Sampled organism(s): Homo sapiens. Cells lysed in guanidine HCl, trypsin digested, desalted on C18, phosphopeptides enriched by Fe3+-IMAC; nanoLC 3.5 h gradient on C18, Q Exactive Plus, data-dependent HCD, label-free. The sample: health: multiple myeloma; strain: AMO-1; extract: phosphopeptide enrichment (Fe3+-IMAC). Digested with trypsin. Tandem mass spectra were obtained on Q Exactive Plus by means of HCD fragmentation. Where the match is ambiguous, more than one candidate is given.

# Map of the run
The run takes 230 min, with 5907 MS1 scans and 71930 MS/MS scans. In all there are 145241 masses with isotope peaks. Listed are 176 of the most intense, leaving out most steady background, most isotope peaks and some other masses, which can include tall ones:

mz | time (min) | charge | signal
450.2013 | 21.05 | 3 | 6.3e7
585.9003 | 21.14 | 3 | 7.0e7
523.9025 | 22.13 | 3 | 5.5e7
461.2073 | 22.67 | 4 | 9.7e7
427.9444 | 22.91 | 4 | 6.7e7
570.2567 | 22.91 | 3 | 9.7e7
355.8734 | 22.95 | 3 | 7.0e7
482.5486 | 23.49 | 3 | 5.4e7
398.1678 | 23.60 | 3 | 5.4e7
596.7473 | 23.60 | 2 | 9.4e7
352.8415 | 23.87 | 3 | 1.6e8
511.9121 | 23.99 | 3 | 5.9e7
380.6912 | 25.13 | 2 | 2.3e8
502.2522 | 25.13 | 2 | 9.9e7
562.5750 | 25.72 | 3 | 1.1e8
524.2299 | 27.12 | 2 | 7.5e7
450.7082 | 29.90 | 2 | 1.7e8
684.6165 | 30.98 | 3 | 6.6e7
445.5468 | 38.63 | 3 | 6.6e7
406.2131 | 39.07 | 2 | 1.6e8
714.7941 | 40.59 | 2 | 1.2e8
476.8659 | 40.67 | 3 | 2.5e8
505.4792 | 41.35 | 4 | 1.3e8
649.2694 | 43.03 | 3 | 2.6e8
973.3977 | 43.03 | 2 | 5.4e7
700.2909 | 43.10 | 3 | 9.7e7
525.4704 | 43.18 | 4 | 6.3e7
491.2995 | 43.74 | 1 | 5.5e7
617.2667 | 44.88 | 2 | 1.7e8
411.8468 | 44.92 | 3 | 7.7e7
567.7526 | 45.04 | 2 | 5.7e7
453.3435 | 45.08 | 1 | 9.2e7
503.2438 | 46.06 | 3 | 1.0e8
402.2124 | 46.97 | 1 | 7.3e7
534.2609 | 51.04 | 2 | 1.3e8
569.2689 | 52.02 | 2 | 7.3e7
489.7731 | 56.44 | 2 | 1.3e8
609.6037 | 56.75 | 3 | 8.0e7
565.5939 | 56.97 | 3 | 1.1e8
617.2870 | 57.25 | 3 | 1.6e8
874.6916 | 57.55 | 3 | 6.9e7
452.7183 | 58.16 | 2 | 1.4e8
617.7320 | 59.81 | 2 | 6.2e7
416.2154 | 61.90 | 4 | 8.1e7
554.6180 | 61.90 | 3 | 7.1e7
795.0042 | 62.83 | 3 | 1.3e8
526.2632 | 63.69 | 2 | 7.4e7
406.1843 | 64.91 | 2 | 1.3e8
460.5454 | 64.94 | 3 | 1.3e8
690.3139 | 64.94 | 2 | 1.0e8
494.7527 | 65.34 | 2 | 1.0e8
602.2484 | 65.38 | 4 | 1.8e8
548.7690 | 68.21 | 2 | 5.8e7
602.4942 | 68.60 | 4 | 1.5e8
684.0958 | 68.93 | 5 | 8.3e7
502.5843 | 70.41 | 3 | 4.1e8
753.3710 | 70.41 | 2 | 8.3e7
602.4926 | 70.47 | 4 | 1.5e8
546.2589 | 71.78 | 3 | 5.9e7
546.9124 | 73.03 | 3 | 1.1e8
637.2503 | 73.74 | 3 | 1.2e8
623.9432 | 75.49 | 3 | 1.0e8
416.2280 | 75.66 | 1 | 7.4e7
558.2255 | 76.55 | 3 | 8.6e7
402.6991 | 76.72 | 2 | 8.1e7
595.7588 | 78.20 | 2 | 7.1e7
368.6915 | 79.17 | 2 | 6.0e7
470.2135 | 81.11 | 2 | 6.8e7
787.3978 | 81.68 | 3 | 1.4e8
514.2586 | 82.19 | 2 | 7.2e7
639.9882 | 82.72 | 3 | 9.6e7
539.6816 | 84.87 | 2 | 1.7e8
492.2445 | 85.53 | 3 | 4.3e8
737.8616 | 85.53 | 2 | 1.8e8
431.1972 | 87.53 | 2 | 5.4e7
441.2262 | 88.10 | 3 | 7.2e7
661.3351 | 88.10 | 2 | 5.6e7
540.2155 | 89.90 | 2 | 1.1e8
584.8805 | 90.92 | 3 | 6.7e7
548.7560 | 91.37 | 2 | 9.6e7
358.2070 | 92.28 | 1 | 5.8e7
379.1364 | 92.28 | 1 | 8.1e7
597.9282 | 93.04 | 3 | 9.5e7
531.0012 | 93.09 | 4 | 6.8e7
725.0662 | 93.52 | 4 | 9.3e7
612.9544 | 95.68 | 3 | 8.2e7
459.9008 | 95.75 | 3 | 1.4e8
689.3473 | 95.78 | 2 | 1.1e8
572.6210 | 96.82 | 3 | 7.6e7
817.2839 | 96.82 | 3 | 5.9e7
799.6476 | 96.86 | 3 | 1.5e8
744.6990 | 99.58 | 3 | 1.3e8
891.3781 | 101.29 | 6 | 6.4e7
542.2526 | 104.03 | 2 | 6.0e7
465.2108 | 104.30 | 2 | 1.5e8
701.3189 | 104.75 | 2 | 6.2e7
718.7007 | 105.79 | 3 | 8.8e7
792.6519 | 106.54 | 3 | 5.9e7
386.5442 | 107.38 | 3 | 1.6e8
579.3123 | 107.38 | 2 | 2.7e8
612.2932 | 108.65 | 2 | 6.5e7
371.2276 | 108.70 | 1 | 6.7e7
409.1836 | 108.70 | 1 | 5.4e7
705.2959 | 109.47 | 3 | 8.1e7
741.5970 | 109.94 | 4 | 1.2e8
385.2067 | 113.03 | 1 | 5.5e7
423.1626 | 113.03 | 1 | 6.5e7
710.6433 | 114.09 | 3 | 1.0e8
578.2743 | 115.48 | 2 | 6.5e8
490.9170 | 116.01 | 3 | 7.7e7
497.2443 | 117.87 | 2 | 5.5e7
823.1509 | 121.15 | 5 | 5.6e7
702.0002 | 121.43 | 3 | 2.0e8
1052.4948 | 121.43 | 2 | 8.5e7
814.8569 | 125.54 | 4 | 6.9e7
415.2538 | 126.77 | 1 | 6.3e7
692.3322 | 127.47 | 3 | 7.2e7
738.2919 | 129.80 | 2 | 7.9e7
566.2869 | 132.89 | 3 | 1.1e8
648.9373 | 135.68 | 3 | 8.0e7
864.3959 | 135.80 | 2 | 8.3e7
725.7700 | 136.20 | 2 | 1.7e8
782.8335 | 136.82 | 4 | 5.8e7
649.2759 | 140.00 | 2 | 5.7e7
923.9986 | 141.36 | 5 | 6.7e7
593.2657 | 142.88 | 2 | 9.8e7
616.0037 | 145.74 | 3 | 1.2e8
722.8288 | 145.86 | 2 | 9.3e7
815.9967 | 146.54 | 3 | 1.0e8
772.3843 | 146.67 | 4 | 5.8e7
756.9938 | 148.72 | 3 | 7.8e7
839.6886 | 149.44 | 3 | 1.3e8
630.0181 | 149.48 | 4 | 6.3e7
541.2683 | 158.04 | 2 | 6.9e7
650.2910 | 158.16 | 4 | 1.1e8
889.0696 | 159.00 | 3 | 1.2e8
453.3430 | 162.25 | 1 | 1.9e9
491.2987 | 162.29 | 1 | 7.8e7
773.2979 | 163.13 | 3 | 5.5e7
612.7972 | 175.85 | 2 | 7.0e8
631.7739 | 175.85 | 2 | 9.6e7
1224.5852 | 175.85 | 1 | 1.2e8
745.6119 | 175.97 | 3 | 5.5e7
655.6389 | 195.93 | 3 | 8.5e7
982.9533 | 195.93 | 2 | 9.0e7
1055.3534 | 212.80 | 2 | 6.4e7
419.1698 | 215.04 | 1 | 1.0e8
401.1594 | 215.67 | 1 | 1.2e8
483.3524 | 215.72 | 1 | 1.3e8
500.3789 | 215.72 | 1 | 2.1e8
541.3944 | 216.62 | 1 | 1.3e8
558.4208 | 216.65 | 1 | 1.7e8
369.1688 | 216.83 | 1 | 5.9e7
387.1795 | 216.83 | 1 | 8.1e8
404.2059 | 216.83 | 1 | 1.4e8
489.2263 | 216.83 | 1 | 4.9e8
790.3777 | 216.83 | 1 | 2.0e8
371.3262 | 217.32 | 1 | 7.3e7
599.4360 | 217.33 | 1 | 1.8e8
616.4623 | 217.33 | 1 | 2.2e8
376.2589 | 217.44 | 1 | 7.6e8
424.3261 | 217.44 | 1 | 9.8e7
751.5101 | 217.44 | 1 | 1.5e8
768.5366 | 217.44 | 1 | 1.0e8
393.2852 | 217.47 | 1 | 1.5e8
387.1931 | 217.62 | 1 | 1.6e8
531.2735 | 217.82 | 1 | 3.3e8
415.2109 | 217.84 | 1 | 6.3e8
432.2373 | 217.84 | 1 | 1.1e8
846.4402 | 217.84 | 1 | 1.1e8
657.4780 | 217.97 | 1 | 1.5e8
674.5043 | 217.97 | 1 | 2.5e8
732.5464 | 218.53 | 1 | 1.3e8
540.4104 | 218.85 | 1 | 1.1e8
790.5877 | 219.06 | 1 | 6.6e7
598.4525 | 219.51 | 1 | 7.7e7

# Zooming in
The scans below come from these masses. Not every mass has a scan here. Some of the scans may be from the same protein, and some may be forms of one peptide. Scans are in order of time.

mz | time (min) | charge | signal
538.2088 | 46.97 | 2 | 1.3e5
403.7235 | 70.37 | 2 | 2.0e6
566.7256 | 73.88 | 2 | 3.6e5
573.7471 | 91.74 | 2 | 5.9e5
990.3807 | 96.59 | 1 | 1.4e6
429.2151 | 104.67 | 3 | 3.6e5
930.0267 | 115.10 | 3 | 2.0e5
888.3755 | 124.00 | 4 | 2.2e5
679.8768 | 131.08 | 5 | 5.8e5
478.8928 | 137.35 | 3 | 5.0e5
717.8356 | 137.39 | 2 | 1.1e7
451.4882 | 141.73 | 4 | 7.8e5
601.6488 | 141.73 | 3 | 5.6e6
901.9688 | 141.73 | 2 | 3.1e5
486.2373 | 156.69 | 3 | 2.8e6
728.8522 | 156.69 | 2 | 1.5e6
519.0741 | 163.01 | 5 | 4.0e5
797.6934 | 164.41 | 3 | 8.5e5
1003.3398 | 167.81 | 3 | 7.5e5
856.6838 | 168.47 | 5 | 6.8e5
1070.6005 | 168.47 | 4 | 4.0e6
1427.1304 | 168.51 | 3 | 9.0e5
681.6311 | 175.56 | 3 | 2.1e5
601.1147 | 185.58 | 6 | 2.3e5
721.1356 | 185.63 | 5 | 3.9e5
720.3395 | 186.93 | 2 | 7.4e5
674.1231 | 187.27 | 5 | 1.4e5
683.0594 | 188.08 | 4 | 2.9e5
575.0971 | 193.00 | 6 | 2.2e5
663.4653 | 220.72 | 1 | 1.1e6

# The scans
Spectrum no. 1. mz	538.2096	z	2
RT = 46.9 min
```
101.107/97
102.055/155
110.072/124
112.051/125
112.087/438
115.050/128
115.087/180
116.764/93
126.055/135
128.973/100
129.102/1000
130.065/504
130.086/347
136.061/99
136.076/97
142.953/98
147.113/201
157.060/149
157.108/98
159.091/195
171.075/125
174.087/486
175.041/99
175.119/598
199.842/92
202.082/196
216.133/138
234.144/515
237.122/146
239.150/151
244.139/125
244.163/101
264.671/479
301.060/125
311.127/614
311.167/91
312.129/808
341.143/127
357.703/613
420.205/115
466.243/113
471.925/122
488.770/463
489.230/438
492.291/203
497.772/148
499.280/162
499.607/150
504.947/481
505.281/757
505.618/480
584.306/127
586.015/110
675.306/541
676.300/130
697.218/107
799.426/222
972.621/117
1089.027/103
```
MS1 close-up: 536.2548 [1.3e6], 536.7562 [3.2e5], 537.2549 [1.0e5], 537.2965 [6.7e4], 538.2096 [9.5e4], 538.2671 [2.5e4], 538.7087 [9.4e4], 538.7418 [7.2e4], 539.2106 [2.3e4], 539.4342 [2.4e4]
Possible identities:
- NSTWS[+79.9663]GESK - fair
Source protein: Nucleolin (NCL, P19338), if the peptide is right
Peak identities:
147.11 → y1
234.14 → y2
420.21 → y4
202.08 → b2
129.10 → y1-H2O
130.09 → y1-NH3
216.13 → y2-H2O
489.23 → y5-H3PO4
675.31 → y6-H3PO4
174.09 → a2
101.11 → immonium K
102.06 → immonium E
159.09 → immonium W

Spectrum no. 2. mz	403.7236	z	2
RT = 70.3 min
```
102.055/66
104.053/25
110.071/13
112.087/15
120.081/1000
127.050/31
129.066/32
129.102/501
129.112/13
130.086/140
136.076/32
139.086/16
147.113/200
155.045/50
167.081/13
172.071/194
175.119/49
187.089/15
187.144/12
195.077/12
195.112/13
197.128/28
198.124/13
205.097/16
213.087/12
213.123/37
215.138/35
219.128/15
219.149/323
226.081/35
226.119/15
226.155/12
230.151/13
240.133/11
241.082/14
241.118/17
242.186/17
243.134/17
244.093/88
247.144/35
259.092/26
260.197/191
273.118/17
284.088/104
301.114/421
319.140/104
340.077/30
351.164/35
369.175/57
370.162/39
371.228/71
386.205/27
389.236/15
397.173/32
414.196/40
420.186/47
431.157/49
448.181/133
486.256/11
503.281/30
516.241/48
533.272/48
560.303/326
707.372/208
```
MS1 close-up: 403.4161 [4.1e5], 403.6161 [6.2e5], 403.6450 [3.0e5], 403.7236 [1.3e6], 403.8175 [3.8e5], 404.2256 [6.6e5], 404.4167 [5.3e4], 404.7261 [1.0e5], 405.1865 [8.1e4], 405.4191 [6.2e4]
Possible identities:
- VFGNEIK - firm
Source protein: Nucleolin (NCL, P19338)
Peak identities:
147.11 → y1
260.20 → y2
389.24 → y3
503.28 → y4
560.30 → y5
707.37 → y6
247.14 → b2
129.10 → y1-H2O
130.09 → y1-NH3
242.19 → y2-H2O
371.23 → y3-H2O
486.26 → y4-NH3
219.15 → a2
172.07 → internal GN
205.10 → internal FG
215.14 → internal EI-CO
226.08 → internal NE-H2O
243.13 → internal EI
244.09 → internal NE
301.11 → internal GNE
319.14 → internal FGN
414.20 → internal GNEI
448.18 → internal FGNE
102.06 → immonium E
120.08 → immonium F

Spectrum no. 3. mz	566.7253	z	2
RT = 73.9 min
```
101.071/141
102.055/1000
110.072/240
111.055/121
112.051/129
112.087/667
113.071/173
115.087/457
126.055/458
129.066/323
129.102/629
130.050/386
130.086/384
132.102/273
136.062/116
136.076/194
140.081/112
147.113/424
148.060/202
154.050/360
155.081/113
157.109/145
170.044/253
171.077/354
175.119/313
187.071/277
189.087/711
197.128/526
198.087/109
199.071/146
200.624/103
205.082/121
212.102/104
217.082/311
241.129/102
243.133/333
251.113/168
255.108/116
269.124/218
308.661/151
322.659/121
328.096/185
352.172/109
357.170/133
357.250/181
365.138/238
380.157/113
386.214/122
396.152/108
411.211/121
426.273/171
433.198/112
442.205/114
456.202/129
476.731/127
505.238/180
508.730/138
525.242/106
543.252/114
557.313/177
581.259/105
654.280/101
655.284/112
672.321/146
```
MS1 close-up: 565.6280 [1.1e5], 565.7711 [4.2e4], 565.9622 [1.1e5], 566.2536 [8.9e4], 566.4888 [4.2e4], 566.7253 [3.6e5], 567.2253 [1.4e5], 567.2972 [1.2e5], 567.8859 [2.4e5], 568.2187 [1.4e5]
Possible identities:
- QSM[+15.9949]DMS[+79.9663]PIK - good
Source protein: ATP-dependent RNA helicase DHX8 (DHX8, Q14562)
Peak identities:
147.11 → y1
357.25 → y3
655.28 → y5
129.10 → y1-H2O
130.09 → y1-NH3
426.27 → y4-H3PO4
557.31 → y5-H3PO4
198.09 → b2-H2O
199.07 → b2-NH3
101.07 → a1

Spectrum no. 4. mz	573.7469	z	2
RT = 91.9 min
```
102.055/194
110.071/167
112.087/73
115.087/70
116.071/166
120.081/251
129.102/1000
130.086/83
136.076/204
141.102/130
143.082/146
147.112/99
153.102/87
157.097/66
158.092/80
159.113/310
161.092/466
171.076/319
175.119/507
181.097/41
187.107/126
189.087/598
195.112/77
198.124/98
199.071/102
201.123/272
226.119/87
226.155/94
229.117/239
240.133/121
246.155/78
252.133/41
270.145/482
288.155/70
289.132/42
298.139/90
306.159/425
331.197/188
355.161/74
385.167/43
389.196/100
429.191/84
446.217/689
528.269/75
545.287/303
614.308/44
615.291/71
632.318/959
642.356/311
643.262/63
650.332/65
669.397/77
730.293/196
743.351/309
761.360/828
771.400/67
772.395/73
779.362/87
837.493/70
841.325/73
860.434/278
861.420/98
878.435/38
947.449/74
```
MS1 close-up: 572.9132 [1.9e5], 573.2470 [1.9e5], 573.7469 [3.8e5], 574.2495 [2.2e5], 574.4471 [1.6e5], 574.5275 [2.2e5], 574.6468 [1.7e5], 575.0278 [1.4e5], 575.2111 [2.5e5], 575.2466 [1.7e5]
Possible identities:
- TSVESVGT[+79.9663]MR - firm
Source protein: Serine/threonine-protein kinase 3 (STK3, Q13188)
Peak identities:
175.12 → y1
306.16 → y2
643.26 → y5
730.29 → y6
189.09 → b2
288.16 → b3
841.33 → b8
158.09 → y1-NH3
289.13 → y2-NH3
389.20 → y3-H3PO4
446.22 → y4-H3PO4
545.29 → y5-H3PO4
632.32 → y6-H3PO4
761.36 → y7-H3PO4
860.43 → y8-H3PO4
171.08 → b2-H2O
270.15 → b3-H2O
743.35 → b8-H3PO4
161.09 → a2
129.10 → internal VG-CO
157.10 → internal VG
159.11 → internal SV-CO
187.11 → internal SV
201.12 → internal VE-CO
229.12 → internal VE
102.06 → immonium E
112.09 → immonium R-NH3

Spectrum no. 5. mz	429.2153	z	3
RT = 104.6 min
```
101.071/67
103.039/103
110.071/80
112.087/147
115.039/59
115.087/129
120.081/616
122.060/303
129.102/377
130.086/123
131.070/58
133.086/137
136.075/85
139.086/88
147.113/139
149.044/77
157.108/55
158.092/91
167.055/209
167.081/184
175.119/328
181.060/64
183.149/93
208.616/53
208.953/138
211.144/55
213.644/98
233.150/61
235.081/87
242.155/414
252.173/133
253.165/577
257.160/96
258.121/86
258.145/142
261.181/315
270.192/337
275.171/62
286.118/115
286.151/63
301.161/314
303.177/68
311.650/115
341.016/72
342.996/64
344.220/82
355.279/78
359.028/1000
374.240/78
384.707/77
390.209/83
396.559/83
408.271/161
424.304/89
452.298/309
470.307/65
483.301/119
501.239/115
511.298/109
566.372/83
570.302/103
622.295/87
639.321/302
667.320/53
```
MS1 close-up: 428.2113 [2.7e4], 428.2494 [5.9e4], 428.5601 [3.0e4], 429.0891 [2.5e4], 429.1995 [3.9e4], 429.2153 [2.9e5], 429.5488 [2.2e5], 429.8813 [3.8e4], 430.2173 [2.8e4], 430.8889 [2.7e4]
Possible identities:
- GSRPLS[+79.9663]SFVQK - tentative
- GSRPLSS[+79.9663]FVQK - tentative
Too few site-determining ions to place the modification firmly.
Source protein: Nuclear envelope pore membrane protein POM 121C (POM121C, A8CG34)
Peak identities (best match):
147.11 → y1
275.17 → y2
374.24 → y3
301.16 → b3
511.30 → b5
129.10 → y1-H2O
130.09 → y1-NH3
257.16 → y2-H2O
258.15 → y2-NH3
483.30 → a5
396.56 → parent-H3PO4 3+
101.07 → immonium Q
112.09 → immonium R-NH3
120.08 → immonium F

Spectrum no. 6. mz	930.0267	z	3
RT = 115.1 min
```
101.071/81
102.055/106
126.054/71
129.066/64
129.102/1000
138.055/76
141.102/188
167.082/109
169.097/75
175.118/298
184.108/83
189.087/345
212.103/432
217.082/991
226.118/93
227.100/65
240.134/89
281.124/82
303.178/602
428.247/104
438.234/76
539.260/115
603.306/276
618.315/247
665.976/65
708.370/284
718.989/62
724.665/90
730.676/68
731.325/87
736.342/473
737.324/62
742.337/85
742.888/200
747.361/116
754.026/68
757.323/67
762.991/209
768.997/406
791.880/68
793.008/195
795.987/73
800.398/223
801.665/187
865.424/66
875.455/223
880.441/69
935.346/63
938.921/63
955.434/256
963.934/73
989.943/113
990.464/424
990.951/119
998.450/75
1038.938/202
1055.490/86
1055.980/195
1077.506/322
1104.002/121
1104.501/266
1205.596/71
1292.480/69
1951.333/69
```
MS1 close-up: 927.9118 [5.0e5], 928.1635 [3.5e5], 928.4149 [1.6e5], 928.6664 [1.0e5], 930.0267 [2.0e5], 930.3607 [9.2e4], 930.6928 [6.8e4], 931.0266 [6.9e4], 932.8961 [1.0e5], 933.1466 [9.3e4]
Possible identities:
- SEAPNS[+79.9663]S[+79.9663]EEDS[+79.9663]PIKSDKESVEQR - good
Source protein: ZZ-type zinc finger-containing protein 3 (ZZZ3, Q8IYH5)
Peak identities:
175.12 → y1
303.18 → y2
618.32 → y5
747.36 → y6
875.46 → y7
438.23 → y7 2+
1077.51 → y9
539.26 → y9 2+
1205.60 → y10
603.31 → y10 2+
708.37 → y12 2+
791.88 → y13 2+
217.08 → b2
742.89 → y13-H3PO4 2+
800.40 → y14-H3PO4 2+
189.09 → a2
101.07 → immonium Q
102.06 → immonium E

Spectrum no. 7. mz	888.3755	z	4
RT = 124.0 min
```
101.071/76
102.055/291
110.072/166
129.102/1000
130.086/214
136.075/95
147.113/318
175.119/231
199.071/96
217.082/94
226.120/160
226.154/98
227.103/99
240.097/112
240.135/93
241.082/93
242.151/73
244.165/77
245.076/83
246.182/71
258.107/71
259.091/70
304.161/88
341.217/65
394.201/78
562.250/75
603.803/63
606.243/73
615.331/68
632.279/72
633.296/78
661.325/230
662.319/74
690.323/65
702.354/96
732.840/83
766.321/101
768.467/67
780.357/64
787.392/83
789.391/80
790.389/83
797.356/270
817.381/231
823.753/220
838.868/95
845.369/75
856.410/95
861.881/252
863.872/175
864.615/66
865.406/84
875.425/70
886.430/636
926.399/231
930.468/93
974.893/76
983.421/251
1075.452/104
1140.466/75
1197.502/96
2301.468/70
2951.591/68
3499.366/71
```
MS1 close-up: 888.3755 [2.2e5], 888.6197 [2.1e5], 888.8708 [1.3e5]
Possible identities:
- RHEEQQRELEEEEENS[+79.9663]DEDELDSHTMVK - good
Source protein: Serine/threonine-protein kinase 3 (STK3, Q13188)
Peak identities:
147.11 → y1
246.18 → y2
615.33 → y5
702.35 → y6
817.38 → y7
930.47 → y8
603.80 → b9 2+
732.84 → b11 2+
797.36 → b12 2+
861.88 → b13 2+
926.40 → b14 2+
983.42 → b15 2+
129.10 → y1-H2O
130.09 → y1-NH3
974.89 → b15-NH3 2+
1075.45 → b17-H3PO4 2+
1197.50 → b19-H3PO4 2+
863.87 → parent-H3PO4 4+
101.07 → immonium Q
102.06 → immonium E
110.07 → immonium H

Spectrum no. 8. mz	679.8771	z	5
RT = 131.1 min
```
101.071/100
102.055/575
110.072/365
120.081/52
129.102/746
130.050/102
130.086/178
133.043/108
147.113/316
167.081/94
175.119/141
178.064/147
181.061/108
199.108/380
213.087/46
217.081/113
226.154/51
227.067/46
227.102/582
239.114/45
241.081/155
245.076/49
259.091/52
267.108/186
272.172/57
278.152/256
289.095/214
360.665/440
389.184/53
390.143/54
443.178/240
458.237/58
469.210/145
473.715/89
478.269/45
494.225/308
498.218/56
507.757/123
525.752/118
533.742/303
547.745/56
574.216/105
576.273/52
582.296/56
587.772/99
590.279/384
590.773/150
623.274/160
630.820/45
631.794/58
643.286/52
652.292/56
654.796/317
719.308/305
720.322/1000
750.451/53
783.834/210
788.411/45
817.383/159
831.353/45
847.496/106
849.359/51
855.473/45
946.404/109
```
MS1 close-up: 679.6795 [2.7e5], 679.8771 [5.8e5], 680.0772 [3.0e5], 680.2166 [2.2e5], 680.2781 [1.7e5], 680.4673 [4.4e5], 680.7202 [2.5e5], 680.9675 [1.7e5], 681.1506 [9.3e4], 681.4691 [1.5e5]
Possible identities:
- HEEQQRELEEEEENS[+79.9663]DEDELDSHTMVK at M+1 - good
- HEEQQRELEEEEEN[+0.9840]S[+79.9663]DEDELDSHTMVK - speculative
Deamidation and a 13C precursor both add about 1 Da.
Source protein: Serine/threonine-protein kinase 3 (STK3, Q13188)
Peak identities (best match):
147.11 → y1
478.27 → y4
817.38 → y7
587.77 → y10 2+
652.29 → y11 2+
267.11 → b2
469.21 → b7 2+
525.75 → b8 2+
590.28 → b9 2+
654.80 → b10 2+
719.31 → b11 2+
783.83 → b12 2+
129.10 → y1-H2O
130.09 → y1-NH3
643.29 → y11-H2O 2+
239.11 → a2
101.07 → immonium Q
102.06 → immonium E
110.07 → immonium H

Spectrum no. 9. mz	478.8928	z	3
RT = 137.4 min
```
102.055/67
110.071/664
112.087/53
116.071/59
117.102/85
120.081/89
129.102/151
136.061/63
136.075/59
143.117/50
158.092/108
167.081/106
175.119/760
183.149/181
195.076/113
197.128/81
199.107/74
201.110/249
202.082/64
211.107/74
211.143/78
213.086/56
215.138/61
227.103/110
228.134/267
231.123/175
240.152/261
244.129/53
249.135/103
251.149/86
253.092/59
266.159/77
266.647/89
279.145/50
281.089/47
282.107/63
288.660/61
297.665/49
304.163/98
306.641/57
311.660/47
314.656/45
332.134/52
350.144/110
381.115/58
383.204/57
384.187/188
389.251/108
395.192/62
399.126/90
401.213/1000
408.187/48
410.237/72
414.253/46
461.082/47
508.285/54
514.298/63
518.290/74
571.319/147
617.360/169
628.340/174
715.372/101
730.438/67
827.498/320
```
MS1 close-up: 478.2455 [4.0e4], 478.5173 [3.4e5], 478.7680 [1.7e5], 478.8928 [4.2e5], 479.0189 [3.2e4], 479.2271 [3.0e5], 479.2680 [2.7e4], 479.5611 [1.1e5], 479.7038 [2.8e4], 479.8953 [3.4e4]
Possible identities:
- VQIS[+79.9663]PDSGGLPER - firm
Source protein: Far upstream element-binding protein 2 (KHSRP, Q92945)
Peak identities:
175.12 → y1
304.16 → y2
401.21 → y3
201.11 → y3 2+
514.30 → y4
571.32 → y5
628.34 → y6
715.37 → y7
228.13 → b2
158.09 → y1-NH3
383.20 → y3-H2O
384.19 → y3-NH3
211.11 → b2-NH3
410.24 → b4-H3PO4
183.15 → internal LP-CO
199.11 → internal PE-CO
202.08 → internal SGG
211.14 → internal LP
213.09 → internal PD
227.10 → internal PE
253.09 → internal IS[+79.9663]-CO
281.09 → internal IS[+79.9663]
102.06 → immonium E
112.09 → immonium R-NH3
Apparently also in the isolation window: KHLEINPDHPIVETLR, 4+, precursor 478.52. Ions: b2 266.16, y3 389.25, b4 508.29, y4 518.29, y5 617.36, y7 827.50

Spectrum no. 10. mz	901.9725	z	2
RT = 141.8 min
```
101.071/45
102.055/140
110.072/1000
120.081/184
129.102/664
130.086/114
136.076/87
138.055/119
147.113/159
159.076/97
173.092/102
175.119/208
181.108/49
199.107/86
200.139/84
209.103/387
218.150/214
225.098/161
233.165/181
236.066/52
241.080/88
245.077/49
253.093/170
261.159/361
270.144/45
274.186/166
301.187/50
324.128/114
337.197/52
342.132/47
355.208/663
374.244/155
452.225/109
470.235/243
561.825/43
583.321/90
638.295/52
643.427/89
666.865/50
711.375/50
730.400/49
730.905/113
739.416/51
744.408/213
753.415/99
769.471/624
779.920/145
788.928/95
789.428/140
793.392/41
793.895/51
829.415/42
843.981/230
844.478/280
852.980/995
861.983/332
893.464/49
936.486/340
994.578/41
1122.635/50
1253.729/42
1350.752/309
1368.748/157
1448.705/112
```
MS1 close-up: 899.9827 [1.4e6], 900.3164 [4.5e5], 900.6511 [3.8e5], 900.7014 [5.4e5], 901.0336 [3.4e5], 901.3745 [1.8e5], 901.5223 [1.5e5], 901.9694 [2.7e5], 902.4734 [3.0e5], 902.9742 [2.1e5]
Possible identities:
- LFIIRGS[+79.9663]PQQIDHAK - firm
Source protein: Far upstream element-binding protein 2 (KHSRP, Q92945)
Peak identities:
147.11 → y1
218.15 → y2
355.21 → y3
470.24 → y4
583.32 → y5
711.38 → y6
936.49 → y8
261.16 → b2
374.24 → b3
643.43 → b5
793.39 → b13 2+
129.10 → y1-H2O
130.09 → y1-NH3
200.14 → y2-H2O
337.20 → y3-H2O
452.23 → y4-H2O
769.47 → b7-H3PO4
994.58 → b9-H3PO4
1122.64 → b10-H3PO4
561.83 → b10-H3PO4 2+
1350.75 → b12-H3PO4
744.41 → b13-H3PO4 2+
779.92 → b14-H3PO4 2+
233.17 → a2
852.98 → parent-H3PO4 2+
181.11 → internal HA-CO
209.10 → internal HA
225.10 → internal DH-CO
253.09 → internal DH
324.13 → internal DHA
101.07 → immonium Q
110.07 → immonium H
120.08 → immonium F
793.90 → b13 2+ 13C

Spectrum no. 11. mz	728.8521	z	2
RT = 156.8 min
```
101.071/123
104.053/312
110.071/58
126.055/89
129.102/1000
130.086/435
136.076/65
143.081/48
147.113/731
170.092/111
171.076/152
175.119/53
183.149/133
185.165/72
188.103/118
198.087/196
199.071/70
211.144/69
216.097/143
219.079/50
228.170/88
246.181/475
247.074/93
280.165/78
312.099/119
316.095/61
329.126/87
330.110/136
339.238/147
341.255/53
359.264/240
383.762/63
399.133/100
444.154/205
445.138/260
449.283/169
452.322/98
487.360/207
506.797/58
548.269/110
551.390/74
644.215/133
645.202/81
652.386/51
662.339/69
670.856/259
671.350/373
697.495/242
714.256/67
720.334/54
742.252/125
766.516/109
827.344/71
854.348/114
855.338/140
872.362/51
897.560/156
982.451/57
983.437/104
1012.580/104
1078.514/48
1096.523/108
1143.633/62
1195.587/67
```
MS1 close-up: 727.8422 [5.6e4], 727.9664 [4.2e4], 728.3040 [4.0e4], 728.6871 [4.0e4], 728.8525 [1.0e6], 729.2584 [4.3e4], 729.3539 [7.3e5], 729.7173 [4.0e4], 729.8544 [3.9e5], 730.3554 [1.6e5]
Possible identities:
- QSMDMS[+79.9663]PIKIVK - firm
Source protein: ATP-dependent RNA helicase DHX8 (DHX8, Q14562)
Peak identities:
147.11 → y1
246.18 → y2
359.26 → y3
487.36 → y4
697.50 → y6
216.10 → b2
129.10 → y1-H2O
130.09 → y1-NH3
228.17 → y2-H2O
341.26 → y3-H2O
766.52 → y7-H3PO4
383.76 → y7-H3PO4 2+
897.56 → y8-H3PO4
449.28 → y8-H3PO4 2+
1012.58 → y9-H3PO4
506.80 → y9-H3PO4 2+
1143.63 → y10-H3PO4
198.09 → b2-H2O
199.07 → b2-NH3
329.13 → b3-H2O
330.11 → b3-NH3
444.15 → b4-H2O
445.14 → b4-NH3
872.36 → b8-H3PO4
101.07 → a1
188.10 → a2
720.33 → parent-NH3 2+
183.15 → internal PI-CO
211.14 → internal PI
219.08 → internal SM
247.07 → internal MD
339.24 → internal PIK
452.32 → internal PIKI
551.39 → internal PIKIV
104.05 → immonium M

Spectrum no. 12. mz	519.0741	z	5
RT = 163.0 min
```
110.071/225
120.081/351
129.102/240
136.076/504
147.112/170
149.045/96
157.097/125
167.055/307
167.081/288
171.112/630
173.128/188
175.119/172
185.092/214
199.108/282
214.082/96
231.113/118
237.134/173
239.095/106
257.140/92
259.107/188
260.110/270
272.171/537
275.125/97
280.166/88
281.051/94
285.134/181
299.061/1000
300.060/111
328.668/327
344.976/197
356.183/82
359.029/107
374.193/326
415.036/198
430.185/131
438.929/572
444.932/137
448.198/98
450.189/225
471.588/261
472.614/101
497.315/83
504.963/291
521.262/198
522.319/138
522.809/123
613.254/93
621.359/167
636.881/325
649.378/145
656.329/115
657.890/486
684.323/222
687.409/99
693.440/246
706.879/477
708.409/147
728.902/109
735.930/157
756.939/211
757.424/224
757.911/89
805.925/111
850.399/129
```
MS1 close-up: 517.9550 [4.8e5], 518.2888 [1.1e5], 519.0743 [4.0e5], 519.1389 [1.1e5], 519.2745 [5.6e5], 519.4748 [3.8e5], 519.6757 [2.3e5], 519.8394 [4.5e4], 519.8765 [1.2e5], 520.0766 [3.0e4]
Possible identities:
- VHHFYPSLPTPLLRPSGRPS[+79.9663]PR - fair
- VHHFYPSLPTPLLRPS[+79.9663]GRPSPR - speculative
Too few site-determining ions to place the modification firmly.
Source protein: Nuclear envelope pore membrane protein POM 121C (POM121C, A8CG34)
Peak identities (best match):
175.12 → y1
272.17 → y2
706.88 → y12 2+
471.59 → y12 3+
805.93 → y14 2+
237.13 → b2
374.19 → b3
521.26 → b4
684.32 → b5
657.89 → y12-H3PO4 2+
708.41 → y13-H3PO4 2+
756.94 → y14-H3PO4 2+
356.18 → b3-H2O
850.40 → b7-H2O
656.33 → a5
448.20 → internal HFY
110.07 → immonium H
120.08 → immonium F
136.08 → immonium Y

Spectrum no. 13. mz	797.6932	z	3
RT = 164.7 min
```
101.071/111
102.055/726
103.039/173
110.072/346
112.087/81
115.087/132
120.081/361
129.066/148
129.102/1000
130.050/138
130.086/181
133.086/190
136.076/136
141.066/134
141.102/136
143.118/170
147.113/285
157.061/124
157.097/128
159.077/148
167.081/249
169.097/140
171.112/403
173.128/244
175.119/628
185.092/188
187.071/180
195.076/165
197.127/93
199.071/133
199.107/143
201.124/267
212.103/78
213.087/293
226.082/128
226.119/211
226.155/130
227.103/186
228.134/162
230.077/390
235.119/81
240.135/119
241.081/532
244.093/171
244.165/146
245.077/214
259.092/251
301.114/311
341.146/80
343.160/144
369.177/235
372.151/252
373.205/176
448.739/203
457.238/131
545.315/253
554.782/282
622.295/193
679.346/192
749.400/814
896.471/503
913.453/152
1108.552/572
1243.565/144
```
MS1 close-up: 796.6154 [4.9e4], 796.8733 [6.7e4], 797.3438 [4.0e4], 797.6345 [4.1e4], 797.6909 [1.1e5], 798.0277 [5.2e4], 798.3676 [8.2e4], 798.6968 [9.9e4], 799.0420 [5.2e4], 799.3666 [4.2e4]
Possible identities:
- IGGDAAT[+79.9663]TVN[+0.9840]NSTPDFGFGGQKR - speculative
- IGGDAAT[+79.9663]TVNN[+0.9840]STPDFGFGGQKR - speculative
- IGGDAATTVNNST[+79.9663]PDFGFGGQKR at M+1 - speculative
- IGGDAATTVNNS[+79.9663]TPDFGFGGQKR at M+1 - speculative
Source protein: Far upstream element-binding protein 2 (KHSRP, Q92945), if the peptide is right
Peak identities (best match):
175.12 → y1
545.32 → y5
749.40 → y7
896.47 → y8
448.74 → y8 2+
1108.55 → y10
554.78 → y10 2+
171.11 → b2
228.13 → b3
343.16 → b4
143.12 → a2
230.08 → internal GGD
244.09 → internal GDA
301.11 → internal GGDA
101.07 → immonium Q
112.09 → immonium R-NH3
120.08 → immonium F

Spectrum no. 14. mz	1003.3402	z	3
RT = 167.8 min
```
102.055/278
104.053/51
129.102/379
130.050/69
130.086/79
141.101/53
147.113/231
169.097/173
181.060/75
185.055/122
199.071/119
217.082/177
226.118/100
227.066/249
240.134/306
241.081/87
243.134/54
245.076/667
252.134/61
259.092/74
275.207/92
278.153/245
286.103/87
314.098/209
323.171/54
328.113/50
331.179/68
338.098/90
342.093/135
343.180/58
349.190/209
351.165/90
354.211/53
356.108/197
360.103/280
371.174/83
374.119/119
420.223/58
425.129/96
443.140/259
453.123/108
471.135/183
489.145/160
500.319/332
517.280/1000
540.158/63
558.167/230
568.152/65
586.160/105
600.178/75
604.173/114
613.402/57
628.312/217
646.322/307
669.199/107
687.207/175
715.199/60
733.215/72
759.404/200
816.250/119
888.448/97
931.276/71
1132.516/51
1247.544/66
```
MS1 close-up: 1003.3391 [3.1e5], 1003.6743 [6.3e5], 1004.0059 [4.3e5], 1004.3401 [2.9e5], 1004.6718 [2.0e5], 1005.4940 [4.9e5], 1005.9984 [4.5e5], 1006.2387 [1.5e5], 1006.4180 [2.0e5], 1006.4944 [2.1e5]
Possible identities:
- DS[+79.9663]EEDEEDDEDEDEDEDEIEPAAMK - firm
Source protein: Nucleolin (NCL, P19338)
Peak identities:
147.11 → y1
278.15 → y2
349.19 → y3
420.22 → y4
517.28 → y5
646.32 → y6
759.40 → y7
888.45 → y8
1132.52 → y10
1247.54 → y11
129.10 → y1-H2O
130.09 → y1-NH3
331.18 → y3-H2O
628.31 → y6-H2O
185.06 → b2-H3PO4
314.10 → b3-H3PO4
443.14 → b4-H3PO4
558.17 → b5-H3PO4
687.21 → b6-H3PO4
816.25 → b7-H3PO4
931.28 → b8-H3PO4
141.10 → internal PA-CO
169.10 → internal PA
217.08 → internal ED-CO
227.07 → internal ED-H2O
240.13 → internal PAA
241.08 → internal EE-H2O
243.13 → internal EI
245.08 → internal ED
259.09 → internal EE
342.09 → internal EDD-H2O
356.11 → internal EED-H2O
360.10 → internal EDD
371.17 → internal PAAM
374.12 → internal EED
489.15 → internal DEED
102.06 → immonium E
104.05 → immonium M

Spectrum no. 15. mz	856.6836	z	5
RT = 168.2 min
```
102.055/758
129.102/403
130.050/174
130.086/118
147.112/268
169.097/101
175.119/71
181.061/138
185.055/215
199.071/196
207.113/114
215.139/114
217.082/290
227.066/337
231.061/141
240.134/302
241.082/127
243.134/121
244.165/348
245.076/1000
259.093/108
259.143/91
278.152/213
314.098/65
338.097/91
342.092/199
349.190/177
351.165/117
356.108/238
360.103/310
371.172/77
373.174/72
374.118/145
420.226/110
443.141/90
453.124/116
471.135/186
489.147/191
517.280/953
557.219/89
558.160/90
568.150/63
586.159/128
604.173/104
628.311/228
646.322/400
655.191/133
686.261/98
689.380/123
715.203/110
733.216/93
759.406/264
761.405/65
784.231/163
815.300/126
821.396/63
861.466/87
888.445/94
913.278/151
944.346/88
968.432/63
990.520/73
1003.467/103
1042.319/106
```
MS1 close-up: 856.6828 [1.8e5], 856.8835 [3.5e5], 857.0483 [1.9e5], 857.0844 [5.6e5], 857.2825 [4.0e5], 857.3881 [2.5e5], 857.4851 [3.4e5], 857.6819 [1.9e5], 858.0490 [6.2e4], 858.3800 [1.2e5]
Against scan 14, the neutral mass is about 1271.38 Da heavier. The peaks in common include scan 14's y1, y2, y3, y4, y5, y6, y7 and y8.
Possible identities:
- KEDS[+79.9663]DEEEDDDS[+79.9663]EEDEEDDEDEDEDEDEIEPAAMK - good
Source protein: Nucleolin (NCL, P19338)
Peak identities:
147.11 → y1
278.15 → y2
349.19 → y3
420.23 → y4
517.28 → y5
259.14 → y5 2+
646.32 → y6
759.41 → y7
888.45 → y8
1003.47 → y9
373.17 → b3
655.19 → b5
784.23 → b6
913.28 → b7
1042.32 → b8
129.10 → y1-H2O
130.09 → y1-NH3
628.31 → y6-H2O
240.13 → b2-H2O
557.22 → b5-H3PO4
686.26 → b6-H3PO4
815.30 → b7-H3PO4
944.35 → b8-H3PO4
342.09 → internal EDD-H2O
356.11 → internal DEE-H2O
360.10 → internal EDD
371.17 → internal PAAM
374.12 → internal DEE
489.15 → internal EEDD
102.06 → immonium E

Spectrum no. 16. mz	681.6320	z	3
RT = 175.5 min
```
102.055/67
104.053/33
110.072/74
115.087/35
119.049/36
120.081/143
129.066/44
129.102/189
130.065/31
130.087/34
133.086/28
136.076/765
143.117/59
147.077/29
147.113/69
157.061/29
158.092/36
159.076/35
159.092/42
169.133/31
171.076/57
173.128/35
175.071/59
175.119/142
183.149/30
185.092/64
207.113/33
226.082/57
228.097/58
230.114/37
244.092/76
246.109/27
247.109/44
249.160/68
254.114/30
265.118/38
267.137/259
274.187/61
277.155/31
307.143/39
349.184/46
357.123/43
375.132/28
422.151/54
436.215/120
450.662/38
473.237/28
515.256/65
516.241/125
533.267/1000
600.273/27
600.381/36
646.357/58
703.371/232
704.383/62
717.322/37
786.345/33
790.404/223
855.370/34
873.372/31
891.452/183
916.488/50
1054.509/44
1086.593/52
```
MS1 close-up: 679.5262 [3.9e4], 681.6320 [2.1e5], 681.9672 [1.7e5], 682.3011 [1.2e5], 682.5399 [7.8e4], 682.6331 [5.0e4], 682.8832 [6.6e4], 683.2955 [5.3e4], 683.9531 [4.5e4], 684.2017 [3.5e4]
Possible identities:
- SSSMSS[+79.9663]LTGAYTSGIPSSSR - speculative
- SSS[+79.9663]MSSLTGAYTSGIPSSSR - speculative
- SSSMSSLT[+79.9663]GAYTSGIPSSSR - speculative
- SSSMS[+79.9663]SLTGAYTSGIPSSSR - speculative
Too few site-determining ions to place the modification firmly.
Source protein: Nuclear envelope pore membrane protein POM 121C (POM121C, A8CG34)
Peak identities (best match):
175.12 → y1
349.18 → y3
436.22 → y4
533.27 → y5
267.14 → y5 2+
646.36 → y6
703.37 → y7
790.40 → y8
891.45 → y9
1054.51 → y10
175.07 → b2
158.09 → y1-NH3
515.26 → y5-H2O
516.24 → y5-NH3
157.06 → b2-H2O
244.09 → b3-H2O
375.13 → b4-H2O
147.08 → a2
129.07 → internal GA
159.08 → internal TG
185.09 → internal PS
228.10 → internal TSG-H2O
230.11 → internal TGA
246.11 → internal TSG
247.11 → internal YT-H2O
265.12 → internal YT
104.05 → immonium M
136.08 → immonium Y

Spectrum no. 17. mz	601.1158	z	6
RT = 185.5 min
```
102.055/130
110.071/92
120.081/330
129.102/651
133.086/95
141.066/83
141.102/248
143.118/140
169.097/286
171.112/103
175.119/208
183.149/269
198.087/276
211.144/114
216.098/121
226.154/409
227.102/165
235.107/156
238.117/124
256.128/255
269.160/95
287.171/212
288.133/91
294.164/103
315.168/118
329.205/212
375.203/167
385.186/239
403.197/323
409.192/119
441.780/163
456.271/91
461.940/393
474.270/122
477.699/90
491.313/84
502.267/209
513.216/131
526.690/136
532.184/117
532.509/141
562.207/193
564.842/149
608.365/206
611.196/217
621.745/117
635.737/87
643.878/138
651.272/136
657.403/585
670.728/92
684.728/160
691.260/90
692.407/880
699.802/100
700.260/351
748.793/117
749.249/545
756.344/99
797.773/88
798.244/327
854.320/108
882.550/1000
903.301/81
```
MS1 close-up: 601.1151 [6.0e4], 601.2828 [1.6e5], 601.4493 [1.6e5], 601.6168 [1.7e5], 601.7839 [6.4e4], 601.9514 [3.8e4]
Possible identities:
- RHDS[+79.9663]S[+79.9663]GSGHS[+79.9663]AFEPLVASGVPASFVPKPGSLKR - speculative
- RHDS[+79.9663]SGS[+79.9663]GHS[+79.9663]AFEPLVASGVPASFVPKPGSLKR - speculative
- RHDSS[+79.9663]GS[+79.9663]GHS[+79.9663]AFEPLVASGVPASFVPKPGSLKR - speculative
- RHDS[+79.9663]S[+79.9663]GS[+79.9663]GHSAFEPLVASGVPASFVPKPGSLKR - speculative
Too few site-determining ions to place the modification firmly.
Source protein: Nuclear envelope pore membrane protein POM 121C (POM121C, A8CG34)
Peak identities (best match):
175.12 → y1
657.40 → y6
329.21 → y6 2+
882.55 → y8
441.78 → y8 2+
491.31 → y9 2+
564.84 → y10 2+
608.37 → y11 2+
643.88 → y12 2+
692.41 → y13 2+
461.94 → y13 3+
294.16 → b2
409.19 → b3
798.24 → b13 2+
903.30 → b15 2+
611.20 → b11-H3PO4 2+
684.73 → b12-H3PO4 2+
749.25 → b13-H3PO4 2+
797.77 → b14-H3PO4 2+
854.32 → b15-H3PO4 2+
141.10 → internal PA-CO
143.12 → internal VA-CO
169.10 → internal PA
171.11 → internal VA
183.15 → internal PL-CO
198.09 → internal ASG-H2O
211.14 → internal PL
216.10 → internal ASG
226.15 → internal PK
227.10 → internal EP
235.11 → internal SF
238.12 → internal PAS-H2O
256.13 → internal PAS
315.17 → internal VASG
403.20 → internal PASF
502.27 → internal PASFV
102.06 → immonium E
110.07 → immonium H
120.08 → immonium F

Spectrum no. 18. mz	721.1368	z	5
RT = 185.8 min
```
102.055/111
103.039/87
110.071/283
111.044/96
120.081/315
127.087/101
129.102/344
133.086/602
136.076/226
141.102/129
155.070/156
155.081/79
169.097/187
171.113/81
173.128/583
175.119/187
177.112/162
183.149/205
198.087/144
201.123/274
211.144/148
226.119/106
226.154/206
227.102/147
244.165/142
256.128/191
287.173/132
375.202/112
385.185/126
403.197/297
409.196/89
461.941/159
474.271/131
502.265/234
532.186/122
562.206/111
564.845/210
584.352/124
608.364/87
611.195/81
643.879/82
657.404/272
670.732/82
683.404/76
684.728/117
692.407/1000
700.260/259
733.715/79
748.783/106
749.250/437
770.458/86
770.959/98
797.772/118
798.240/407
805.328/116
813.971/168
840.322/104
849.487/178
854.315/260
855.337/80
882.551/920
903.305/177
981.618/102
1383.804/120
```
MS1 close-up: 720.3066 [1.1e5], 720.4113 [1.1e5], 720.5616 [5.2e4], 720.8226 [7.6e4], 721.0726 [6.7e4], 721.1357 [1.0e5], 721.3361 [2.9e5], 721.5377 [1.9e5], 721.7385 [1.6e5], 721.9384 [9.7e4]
Possible identities:
- RHDS[+79.9663]SGS[+79.9663]GHS[+79.9663]AFEPLVASGVPASFVPKPGSLKR - speculative
- RHDS[+79.9663]S[+79.9663]GSGHS[+79.9663]AFEPLVASGVPASFVPKPGSLKR - speculative
- RHDSS[+79.9663]GS[+79.9663]GHS[+79.9663]AFEPLVASGVPASFVPKPGSLKR - speculative
- RHDS[+79.9663]S[+79.9663]GS[+79.9663]GHSAFEPLVASGVPASFVPKPGSLKR - speculative
Too few site-determining ions to place the modification firmly.
Source protein: Nuclear envelope pore membrane protein POM 121C (POM121C, A8CG34)
Peak identities (best match):
175.12 → y1
657.40 → y6
882.55 → y8
981.62 → y9
564.85 → y10 2+
608.36 → y11 2+
643.88 → y12 2+
1383.80 → y13
692.41 → y13 2+
461.94 → y13 3+
770.46 → y15 2+
813.97 → y16 2+
849.49 → y17 2+
409.20 → b3
733.72 → b12 2+
798.24 → b13 2+
903.31 → b15 2+
683.40 → y13-H2O 2+
611.20 → b11-H3PO4 2+
684.73 → b12-H3PO4 2+
749.25 → b13-H3PO4 2+
797.77 → b14-H3PO4 2+
854.32 → b15-H3PO4 2+
127.09 → internal PG-CO
141.10 → internal PA-CO
155.08 → internal PG
169.10 → internal PA
171.11 → internal VA
173.13 → internal SL-CO
183.15 → internal PL-CO
201.12 → internal SL
211.14 → internal PL
226.15 → internal PK
227.10 → internal EP
256.13 → internal PAS
403.20 → internal PASF
502.27 → internal PASFV
102.06 → immonium E
110.07 → immonium H
120.08 → immonium F
770.96 → y15 2+ 13C

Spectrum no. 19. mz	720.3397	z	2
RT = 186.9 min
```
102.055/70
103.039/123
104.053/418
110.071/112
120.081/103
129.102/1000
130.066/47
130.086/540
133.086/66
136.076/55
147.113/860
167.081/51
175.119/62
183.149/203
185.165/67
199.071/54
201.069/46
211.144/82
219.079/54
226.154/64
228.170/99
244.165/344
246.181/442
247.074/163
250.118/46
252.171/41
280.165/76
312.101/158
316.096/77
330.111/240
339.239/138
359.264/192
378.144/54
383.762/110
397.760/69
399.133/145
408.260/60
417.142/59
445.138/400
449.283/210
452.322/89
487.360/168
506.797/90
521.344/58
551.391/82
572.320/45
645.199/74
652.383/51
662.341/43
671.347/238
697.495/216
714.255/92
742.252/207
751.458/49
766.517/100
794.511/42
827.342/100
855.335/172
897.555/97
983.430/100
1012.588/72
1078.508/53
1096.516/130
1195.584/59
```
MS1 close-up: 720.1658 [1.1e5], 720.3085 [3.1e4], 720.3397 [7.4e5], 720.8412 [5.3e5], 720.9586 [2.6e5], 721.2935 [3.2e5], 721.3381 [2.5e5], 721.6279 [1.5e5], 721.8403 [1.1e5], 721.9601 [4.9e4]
Against scan 11, this peptide measures about 17.02 Da lighter. Shared peaks include that scan's y1, y2, y3, y4 and y6. Shifted by that mass: that scan's b2 to 199.07.
Possible identities:
- [-17.0265]-QSMDMS[+79.9663]PIKIVK - firm
Source protein: ATP-dependent RNA helicase DHX8 (DHX8, Q14562)
Peak identities:
147.11 → y1
246.18 → y2
359.26 → y3
487.36 → y4
697.50 → y6
199.07 → b2
330.11 → b3
445.14 → b4
129.10 → y1-H2O
130.09 → y1-NH3
228.17 → y2-H2O
766.52 → y7-H3PO4
383.76 → y7-H3PO4 2+
897.56 → y8-H3PO4
449.28 → y8-H3PO4 2+
1012.59 → y9-H3PO4
506.80 → y9-H3PO4 2+
572.32 → y10-H3PO4 2+
312.10 → b3-H2O
645.20 → b6-H3PO4
742.25 → b7-H3PO4
855.34 → b8-H3PO4
983.43 → b9-H3PO4
1096.52 → b10-H3PO4
1195.58 → b11-H3PO4
417.14 → a4
671.35 → parent-H3PO4 2+
183.15 → internal PI-CO
201.07 → internal SM-H2O
211.14 → internal PI
219.08 → internal SM
247.07 → internal MD
339.24 → internal PIK
378.14 → internal S[+79.9663]PI
452.32 → internal PIKI
551.39 → internal PIKIV
104.05 → immonium M

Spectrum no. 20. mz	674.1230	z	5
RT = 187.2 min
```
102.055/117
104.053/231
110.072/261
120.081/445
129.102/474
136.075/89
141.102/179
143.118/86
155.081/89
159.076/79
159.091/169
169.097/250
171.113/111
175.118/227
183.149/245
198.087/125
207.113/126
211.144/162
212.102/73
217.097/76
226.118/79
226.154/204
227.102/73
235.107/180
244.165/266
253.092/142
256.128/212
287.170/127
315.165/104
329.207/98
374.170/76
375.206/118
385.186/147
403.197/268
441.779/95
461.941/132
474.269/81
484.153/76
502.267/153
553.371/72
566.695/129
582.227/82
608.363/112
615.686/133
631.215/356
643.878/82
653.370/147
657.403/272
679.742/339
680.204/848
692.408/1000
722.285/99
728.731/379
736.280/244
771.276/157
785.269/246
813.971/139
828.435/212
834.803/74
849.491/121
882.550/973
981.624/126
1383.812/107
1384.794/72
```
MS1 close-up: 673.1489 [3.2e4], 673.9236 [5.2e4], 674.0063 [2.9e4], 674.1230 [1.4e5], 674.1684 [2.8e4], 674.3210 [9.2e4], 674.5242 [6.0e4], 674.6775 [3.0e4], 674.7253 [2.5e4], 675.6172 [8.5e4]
Possible identities:
- HDS[+79.9663]SGSGHS[+79.9663]AFEPLVASGVPASFVPKPGSLKR at M+1 - speculative
- HDSS[+79.9663]GSGHS[+79.9663]AFEPLVASGVPASFVPKPGSLKR at M+1 - speculative
- HDSSGS[+79.9663]GHS[+79.9663]AFEPLVASGVPASFVPKPGSLKR at M+1 - speculative
- HDS[+79.9663]SGS[+79.9663]GHSAFEPLVASGVPASFVPKPGSLKR at M+1 - speculative
Too few site-determining ions to place the modification firmly.
Source protein: Nuclear envelope pore membrane protein POM 121C (POM121C, A8CG34), if the peptide is right
Peak identities (best match):
175.12 → y1
657.40 → y6
329.21 → y6 2+
882.55 → y8
441.78 → y8 2+
981.62 → y9
608.36 → y11 2+
643.88 → y12 2+
1383.81 → y13
692.41 → y13 2+
461.94 → y13 3+
813.97 → y16 2+
849.49 → y17 2+
253.09 → b2
615.69 → b11 2+
680.20 → b12 2+
728.73 → b13 2+
785.27 → b14 2+
834.80 → b15 2+
566.70 → b11-H3PO4 2+
631.22 → b12-H3PO4 2+
679.74 → b13-H3PO4 2+
736.28 → b14-H3PO4 2+
141.10 → internal PA-CO
143.12 → internal VA-CO
155.08 → internal PG
159.08 → internal AS
169.10 → internal PA
171.11 → internal VA
183.15 → internal PL-CO
207.11 → internal SF-CO
211.14 → internal PL
217.10 → internal SF-H2O
226.15 → internal PK
227.10 → internal EP
235.11 → internal SF
256.13 → internal PAS
315.17 → internal VASG
374.17 → internal FEP
403.20 → internal PASF
502.27 → internal PASFV
102.06 → immonium E
110.07 → immonium H
120.08 → immonium F

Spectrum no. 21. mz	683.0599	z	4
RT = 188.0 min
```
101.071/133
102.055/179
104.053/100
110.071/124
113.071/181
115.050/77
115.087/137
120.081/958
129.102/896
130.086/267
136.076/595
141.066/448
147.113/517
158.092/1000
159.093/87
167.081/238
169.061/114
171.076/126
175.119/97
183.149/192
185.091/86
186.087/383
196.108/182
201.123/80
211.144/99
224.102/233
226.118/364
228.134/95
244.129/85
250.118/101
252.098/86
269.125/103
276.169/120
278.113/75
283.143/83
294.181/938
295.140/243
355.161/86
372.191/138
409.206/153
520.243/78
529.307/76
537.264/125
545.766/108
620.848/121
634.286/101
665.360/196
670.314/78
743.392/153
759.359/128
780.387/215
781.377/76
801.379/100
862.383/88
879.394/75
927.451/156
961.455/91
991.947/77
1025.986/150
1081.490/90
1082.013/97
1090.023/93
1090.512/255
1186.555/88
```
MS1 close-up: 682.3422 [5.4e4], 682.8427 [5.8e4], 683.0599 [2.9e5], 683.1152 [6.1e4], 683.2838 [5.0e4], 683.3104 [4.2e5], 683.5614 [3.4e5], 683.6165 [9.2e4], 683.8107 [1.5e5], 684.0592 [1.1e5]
Possible identities:
- NATS[+79.9663]PQVQRPSFMDYFDKQDFK - fair
- NAT[+79.9663]SPQVQRPSFMDYFDKQDFK - speculative
Too few site-determining ions to place the modification firmly.
Source protein: Serine/threonine-protein kinase 3 (STK3, Q13188)
Peak identities (best match):
147.11 → y1
294.18 → y2
409.21 → y3
537.26 → y4
665.36 → y5
780.39 → y6
927.45 → y7
1090.51 → y8
545.77 → y8 2+
1025.99 → y16 2+
1090.02 → y17 2+
759.36 → y18 3+
186.09 → b2
129.10 → y1-H2O
130.09 → y1-NH3
276.17 → y2-H2O
520.24 → y4-NH3
1081.49 → y17-NH3 2+
169.06 → b2-NH3
269.13 → b3-H2O
158.09 → a2
167.08 → internal PS-H2O
185.09 → internal PS
226.12 → internal PQ
228.13 → internal QV
244.13 → internal DK
101.07 → immonium Q
104.05 → immonium M
120.08 → immonium F
136.08 → immonium Y

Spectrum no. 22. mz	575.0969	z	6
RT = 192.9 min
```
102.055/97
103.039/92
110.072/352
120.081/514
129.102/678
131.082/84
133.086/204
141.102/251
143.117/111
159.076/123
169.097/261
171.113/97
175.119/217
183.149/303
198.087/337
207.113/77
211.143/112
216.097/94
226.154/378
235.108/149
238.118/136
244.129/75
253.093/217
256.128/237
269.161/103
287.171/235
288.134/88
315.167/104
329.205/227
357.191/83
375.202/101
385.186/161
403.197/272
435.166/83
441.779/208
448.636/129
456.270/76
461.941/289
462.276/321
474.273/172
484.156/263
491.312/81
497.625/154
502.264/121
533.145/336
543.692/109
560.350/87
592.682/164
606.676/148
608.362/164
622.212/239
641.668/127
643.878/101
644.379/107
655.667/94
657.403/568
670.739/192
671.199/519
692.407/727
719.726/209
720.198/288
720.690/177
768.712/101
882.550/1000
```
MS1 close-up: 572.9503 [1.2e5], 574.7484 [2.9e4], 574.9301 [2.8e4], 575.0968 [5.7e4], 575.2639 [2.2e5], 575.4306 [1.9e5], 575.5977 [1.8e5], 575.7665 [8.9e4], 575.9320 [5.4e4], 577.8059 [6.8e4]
Possible identities:
- HDS[+79.9663]SGS[+79.9663]GHS[+79.9663]AFEPLVASGVPASFVPKPGSLKR - speculative
- HDS[+79.9663]S[+79.9663]GSGHS[+79.9663]AFEPLVASGVPASFVPKPGSLKR - speculative
- HDSS[+79.9663]GS[+79.9663]GHS[+79.9663]AFEPLVASGVPASFVPKPGSLKR - speculative
- HDS[+79.9663]S[+79.9663]GS[+79.9663]GHSAFEPLVASGVPASFVPKPGSLKR - speculative
Too few site-determining ions to place the modification firmly.
Source protein: Nuclear envelope pore membrane protein POM 121C (POM121C, A8CG34)
Peak identities (best match):
175.12 → y1
560.35 → y5
657.40 → y6
329.21 → y6 2+
882.55 → y8
441.78 → y8 2+
491.31 → y9 2+
608.36 → y11 2+
643.88 → y12 2+
692.41 → y13 2+
461.94 → y13 3+
253.09 → b2
655.67 → b11 2+
768.71 → b13 2+
497.63 → b9-H3PO4 2+
533.15 → b10-H3PO4 2+
606.68 → b11-H3PO4 2+
671.20 → b12-H3PO4 2+
719.73 → b13-H3PO4 2+
131.08 → internal AS-CO
141.10 → internal PA-CO
143.12 → internal VA-CO
159.08 → internal AS
169.10 → internal PA
171.11 → internal VA
183.15 → internal PL-CO
198.09 → internal ASG-H2O
207.11 → internal SF-CO
211.14 → internal PL
216.10 → internal ASG
226.15 → internal PK
235.11 → internal SF
238.12 → internal PAS-H2O
244.13 → internal SGV
256.13 → internal PAS
315.17 → internal VASG
403.20 → internal PASF
502.26 → internal PASFV
102.06 → immonium E
110.07 → immonium H
120.08 → immonium F
462.28 → y13 3+ 13C
644.38 → y12 2+ 13C

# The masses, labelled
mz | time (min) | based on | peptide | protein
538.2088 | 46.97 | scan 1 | NSTWS[+79.9663]GESK (uncertain) | NCL, if the peptide is right
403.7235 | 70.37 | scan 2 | VFGNEIK | NCL
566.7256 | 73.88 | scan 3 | QSM[+15.9949]DMS[+79.9663]PIK | DHX8
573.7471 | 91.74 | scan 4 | TSVESVGT[+79.9663]MR | STK3
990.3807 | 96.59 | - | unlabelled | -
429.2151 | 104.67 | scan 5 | GSRPLS[+79.9663]SFVQK (site uncertain) | POM121C
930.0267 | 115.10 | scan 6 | SEAPNS[+79.9663]S[+79.9663]EEDS[+79.9663]PIKSDKESVEQR | ZZZ3
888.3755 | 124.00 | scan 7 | RHEEQQRELEEEEENS[+79.9663]DEDELDSHTMVK | STK3
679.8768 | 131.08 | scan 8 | HEEQQRELEEEEENS[+79.9663]DEDELDSHTMVK at M+1 | STK3
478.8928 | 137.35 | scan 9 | VQIS[+79.9663]PDSGGLPER | KHSRP
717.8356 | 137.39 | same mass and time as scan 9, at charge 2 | VQIS[+79.9663]PDSGGLPER | KHSRP
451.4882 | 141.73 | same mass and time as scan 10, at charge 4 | LFIIRGS[+79.9663]PQQIDHAK | KHSRP
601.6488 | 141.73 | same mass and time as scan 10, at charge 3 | LFIIRGS[+79.9663]PQQIDHAK | KHSRP
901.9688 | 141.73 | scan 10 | LFIIRGS[+79.9663]PQQIDHAK | KHSRP
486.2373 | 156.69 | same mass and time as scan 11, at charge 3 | QSMDMS[+79.9663]PIKIVK | DHX8
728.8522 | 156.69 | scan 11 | QSMDMS[+79.9663]PIKIVK | DHX8
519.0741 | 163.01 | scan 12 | VHHFYPSLPTPLLRPSGRPS[+79.9663]PR (site uncertain) | POM121C
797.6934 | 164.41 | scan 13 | IGGDAAT[+79.9663]TVN[+0.9840]NSTPDFGFGGQKR (only a guess) | KHSRP, if the peptide is right
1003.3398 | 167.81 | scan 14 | DS[+79.9663]EEDEEDDEDEDEDEDEIEPAAMK | NCL
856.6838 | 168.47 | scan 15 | KEDS[+79.9663]DEEEDDDS[+79.9663]EEDEEDDEDEDEDEDEIEPAAMK | NCL
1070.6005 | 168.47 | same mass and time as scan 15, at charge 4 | KEDS[+79.9663]DEEEDDDS[+79.9663]EEDEEDDEDEDEDEDEIEPAAMK | NCL
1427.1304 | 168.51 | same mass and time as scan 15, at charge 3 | KEDS[+79.9663]DEEEDDDS[+79.9663]EEDEEDDEDEDEDEDEIEPAAMK | NCL
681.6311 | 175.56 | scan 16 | SSSMSS[+79.9663]LTGAYTSGIPSSSR (site uncertain) | POM121C
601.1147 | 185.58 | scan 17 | RHDS[+79.9663]S[+79.9663]GSGHS[+79.9663]AFEPLVASGVPASFVPKPGSLKR (site uncertain) | POM121C
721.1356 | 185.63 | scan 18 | RHDS[+79.9663]SGS[+79.9663]GHS[+79.9663]AFEPLVASGVPASFVPKPGSLKR (site uncertain) | POM121C
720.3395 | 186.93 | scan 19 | [-17.0265]-QSMDMS[+79.9663]PIKIVK | DHX8
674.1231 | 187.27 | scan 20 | HDS[+79.9663]SGSGHS[+79.9663]AFEPLVASGVPASFVPKPGSLKR at M+1 (only a guess) | POM121C, if the peptide is right
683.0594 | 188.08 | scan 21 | NATS[+79.9663]PQVQRPSFMDYFDKQDFK (site uncertain) | STK3
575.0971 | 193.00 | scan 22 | HDS[+79.9663]SGS[+79.9663]GHS[+79.9663]AFEPLVASGVPASFVPKPGSLKR (site uncertain) | POM121C
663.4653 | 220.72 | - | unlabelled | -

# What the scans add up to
- Scans 2, 14 and 15: 3 peptides of Nucleolin (NCL, P19338). These scans cover residues 142-176 and 371-377 of its 710 residues. Scan 1 may belong here too.
- Scans 3, 11 and 19: 2 peptides of ATP-dependent RNA helicase DHX8 (DHX8, Q14562). These scans cover residues 455-466 of its 1220 residues.
- Scans 4, 7, 8 and 21: 4 peptides of Serine/threonine-protein kinase 3 (STK3, Q13188). These scans cover residues 301-338 and 382-403 of its 491 residues.
- Scans 5, 12, 16, 17, 18 and 22: 5 peptides of Nuclear envelope pore membrane protein POM 121C (POM121C, A8CG34). These scans cover residues 75-85, 171-192, 319-351 and 368-387 of its 1229 residues. Scan 20 may belong here too.
- Scans 9 and 10: 2 peptides of Far upstream element-binding protein 2 (KHSRP, Q92945). These scans cover residues 178-190 and 474-488 of its 711 residues. Scan 13 may belong here too.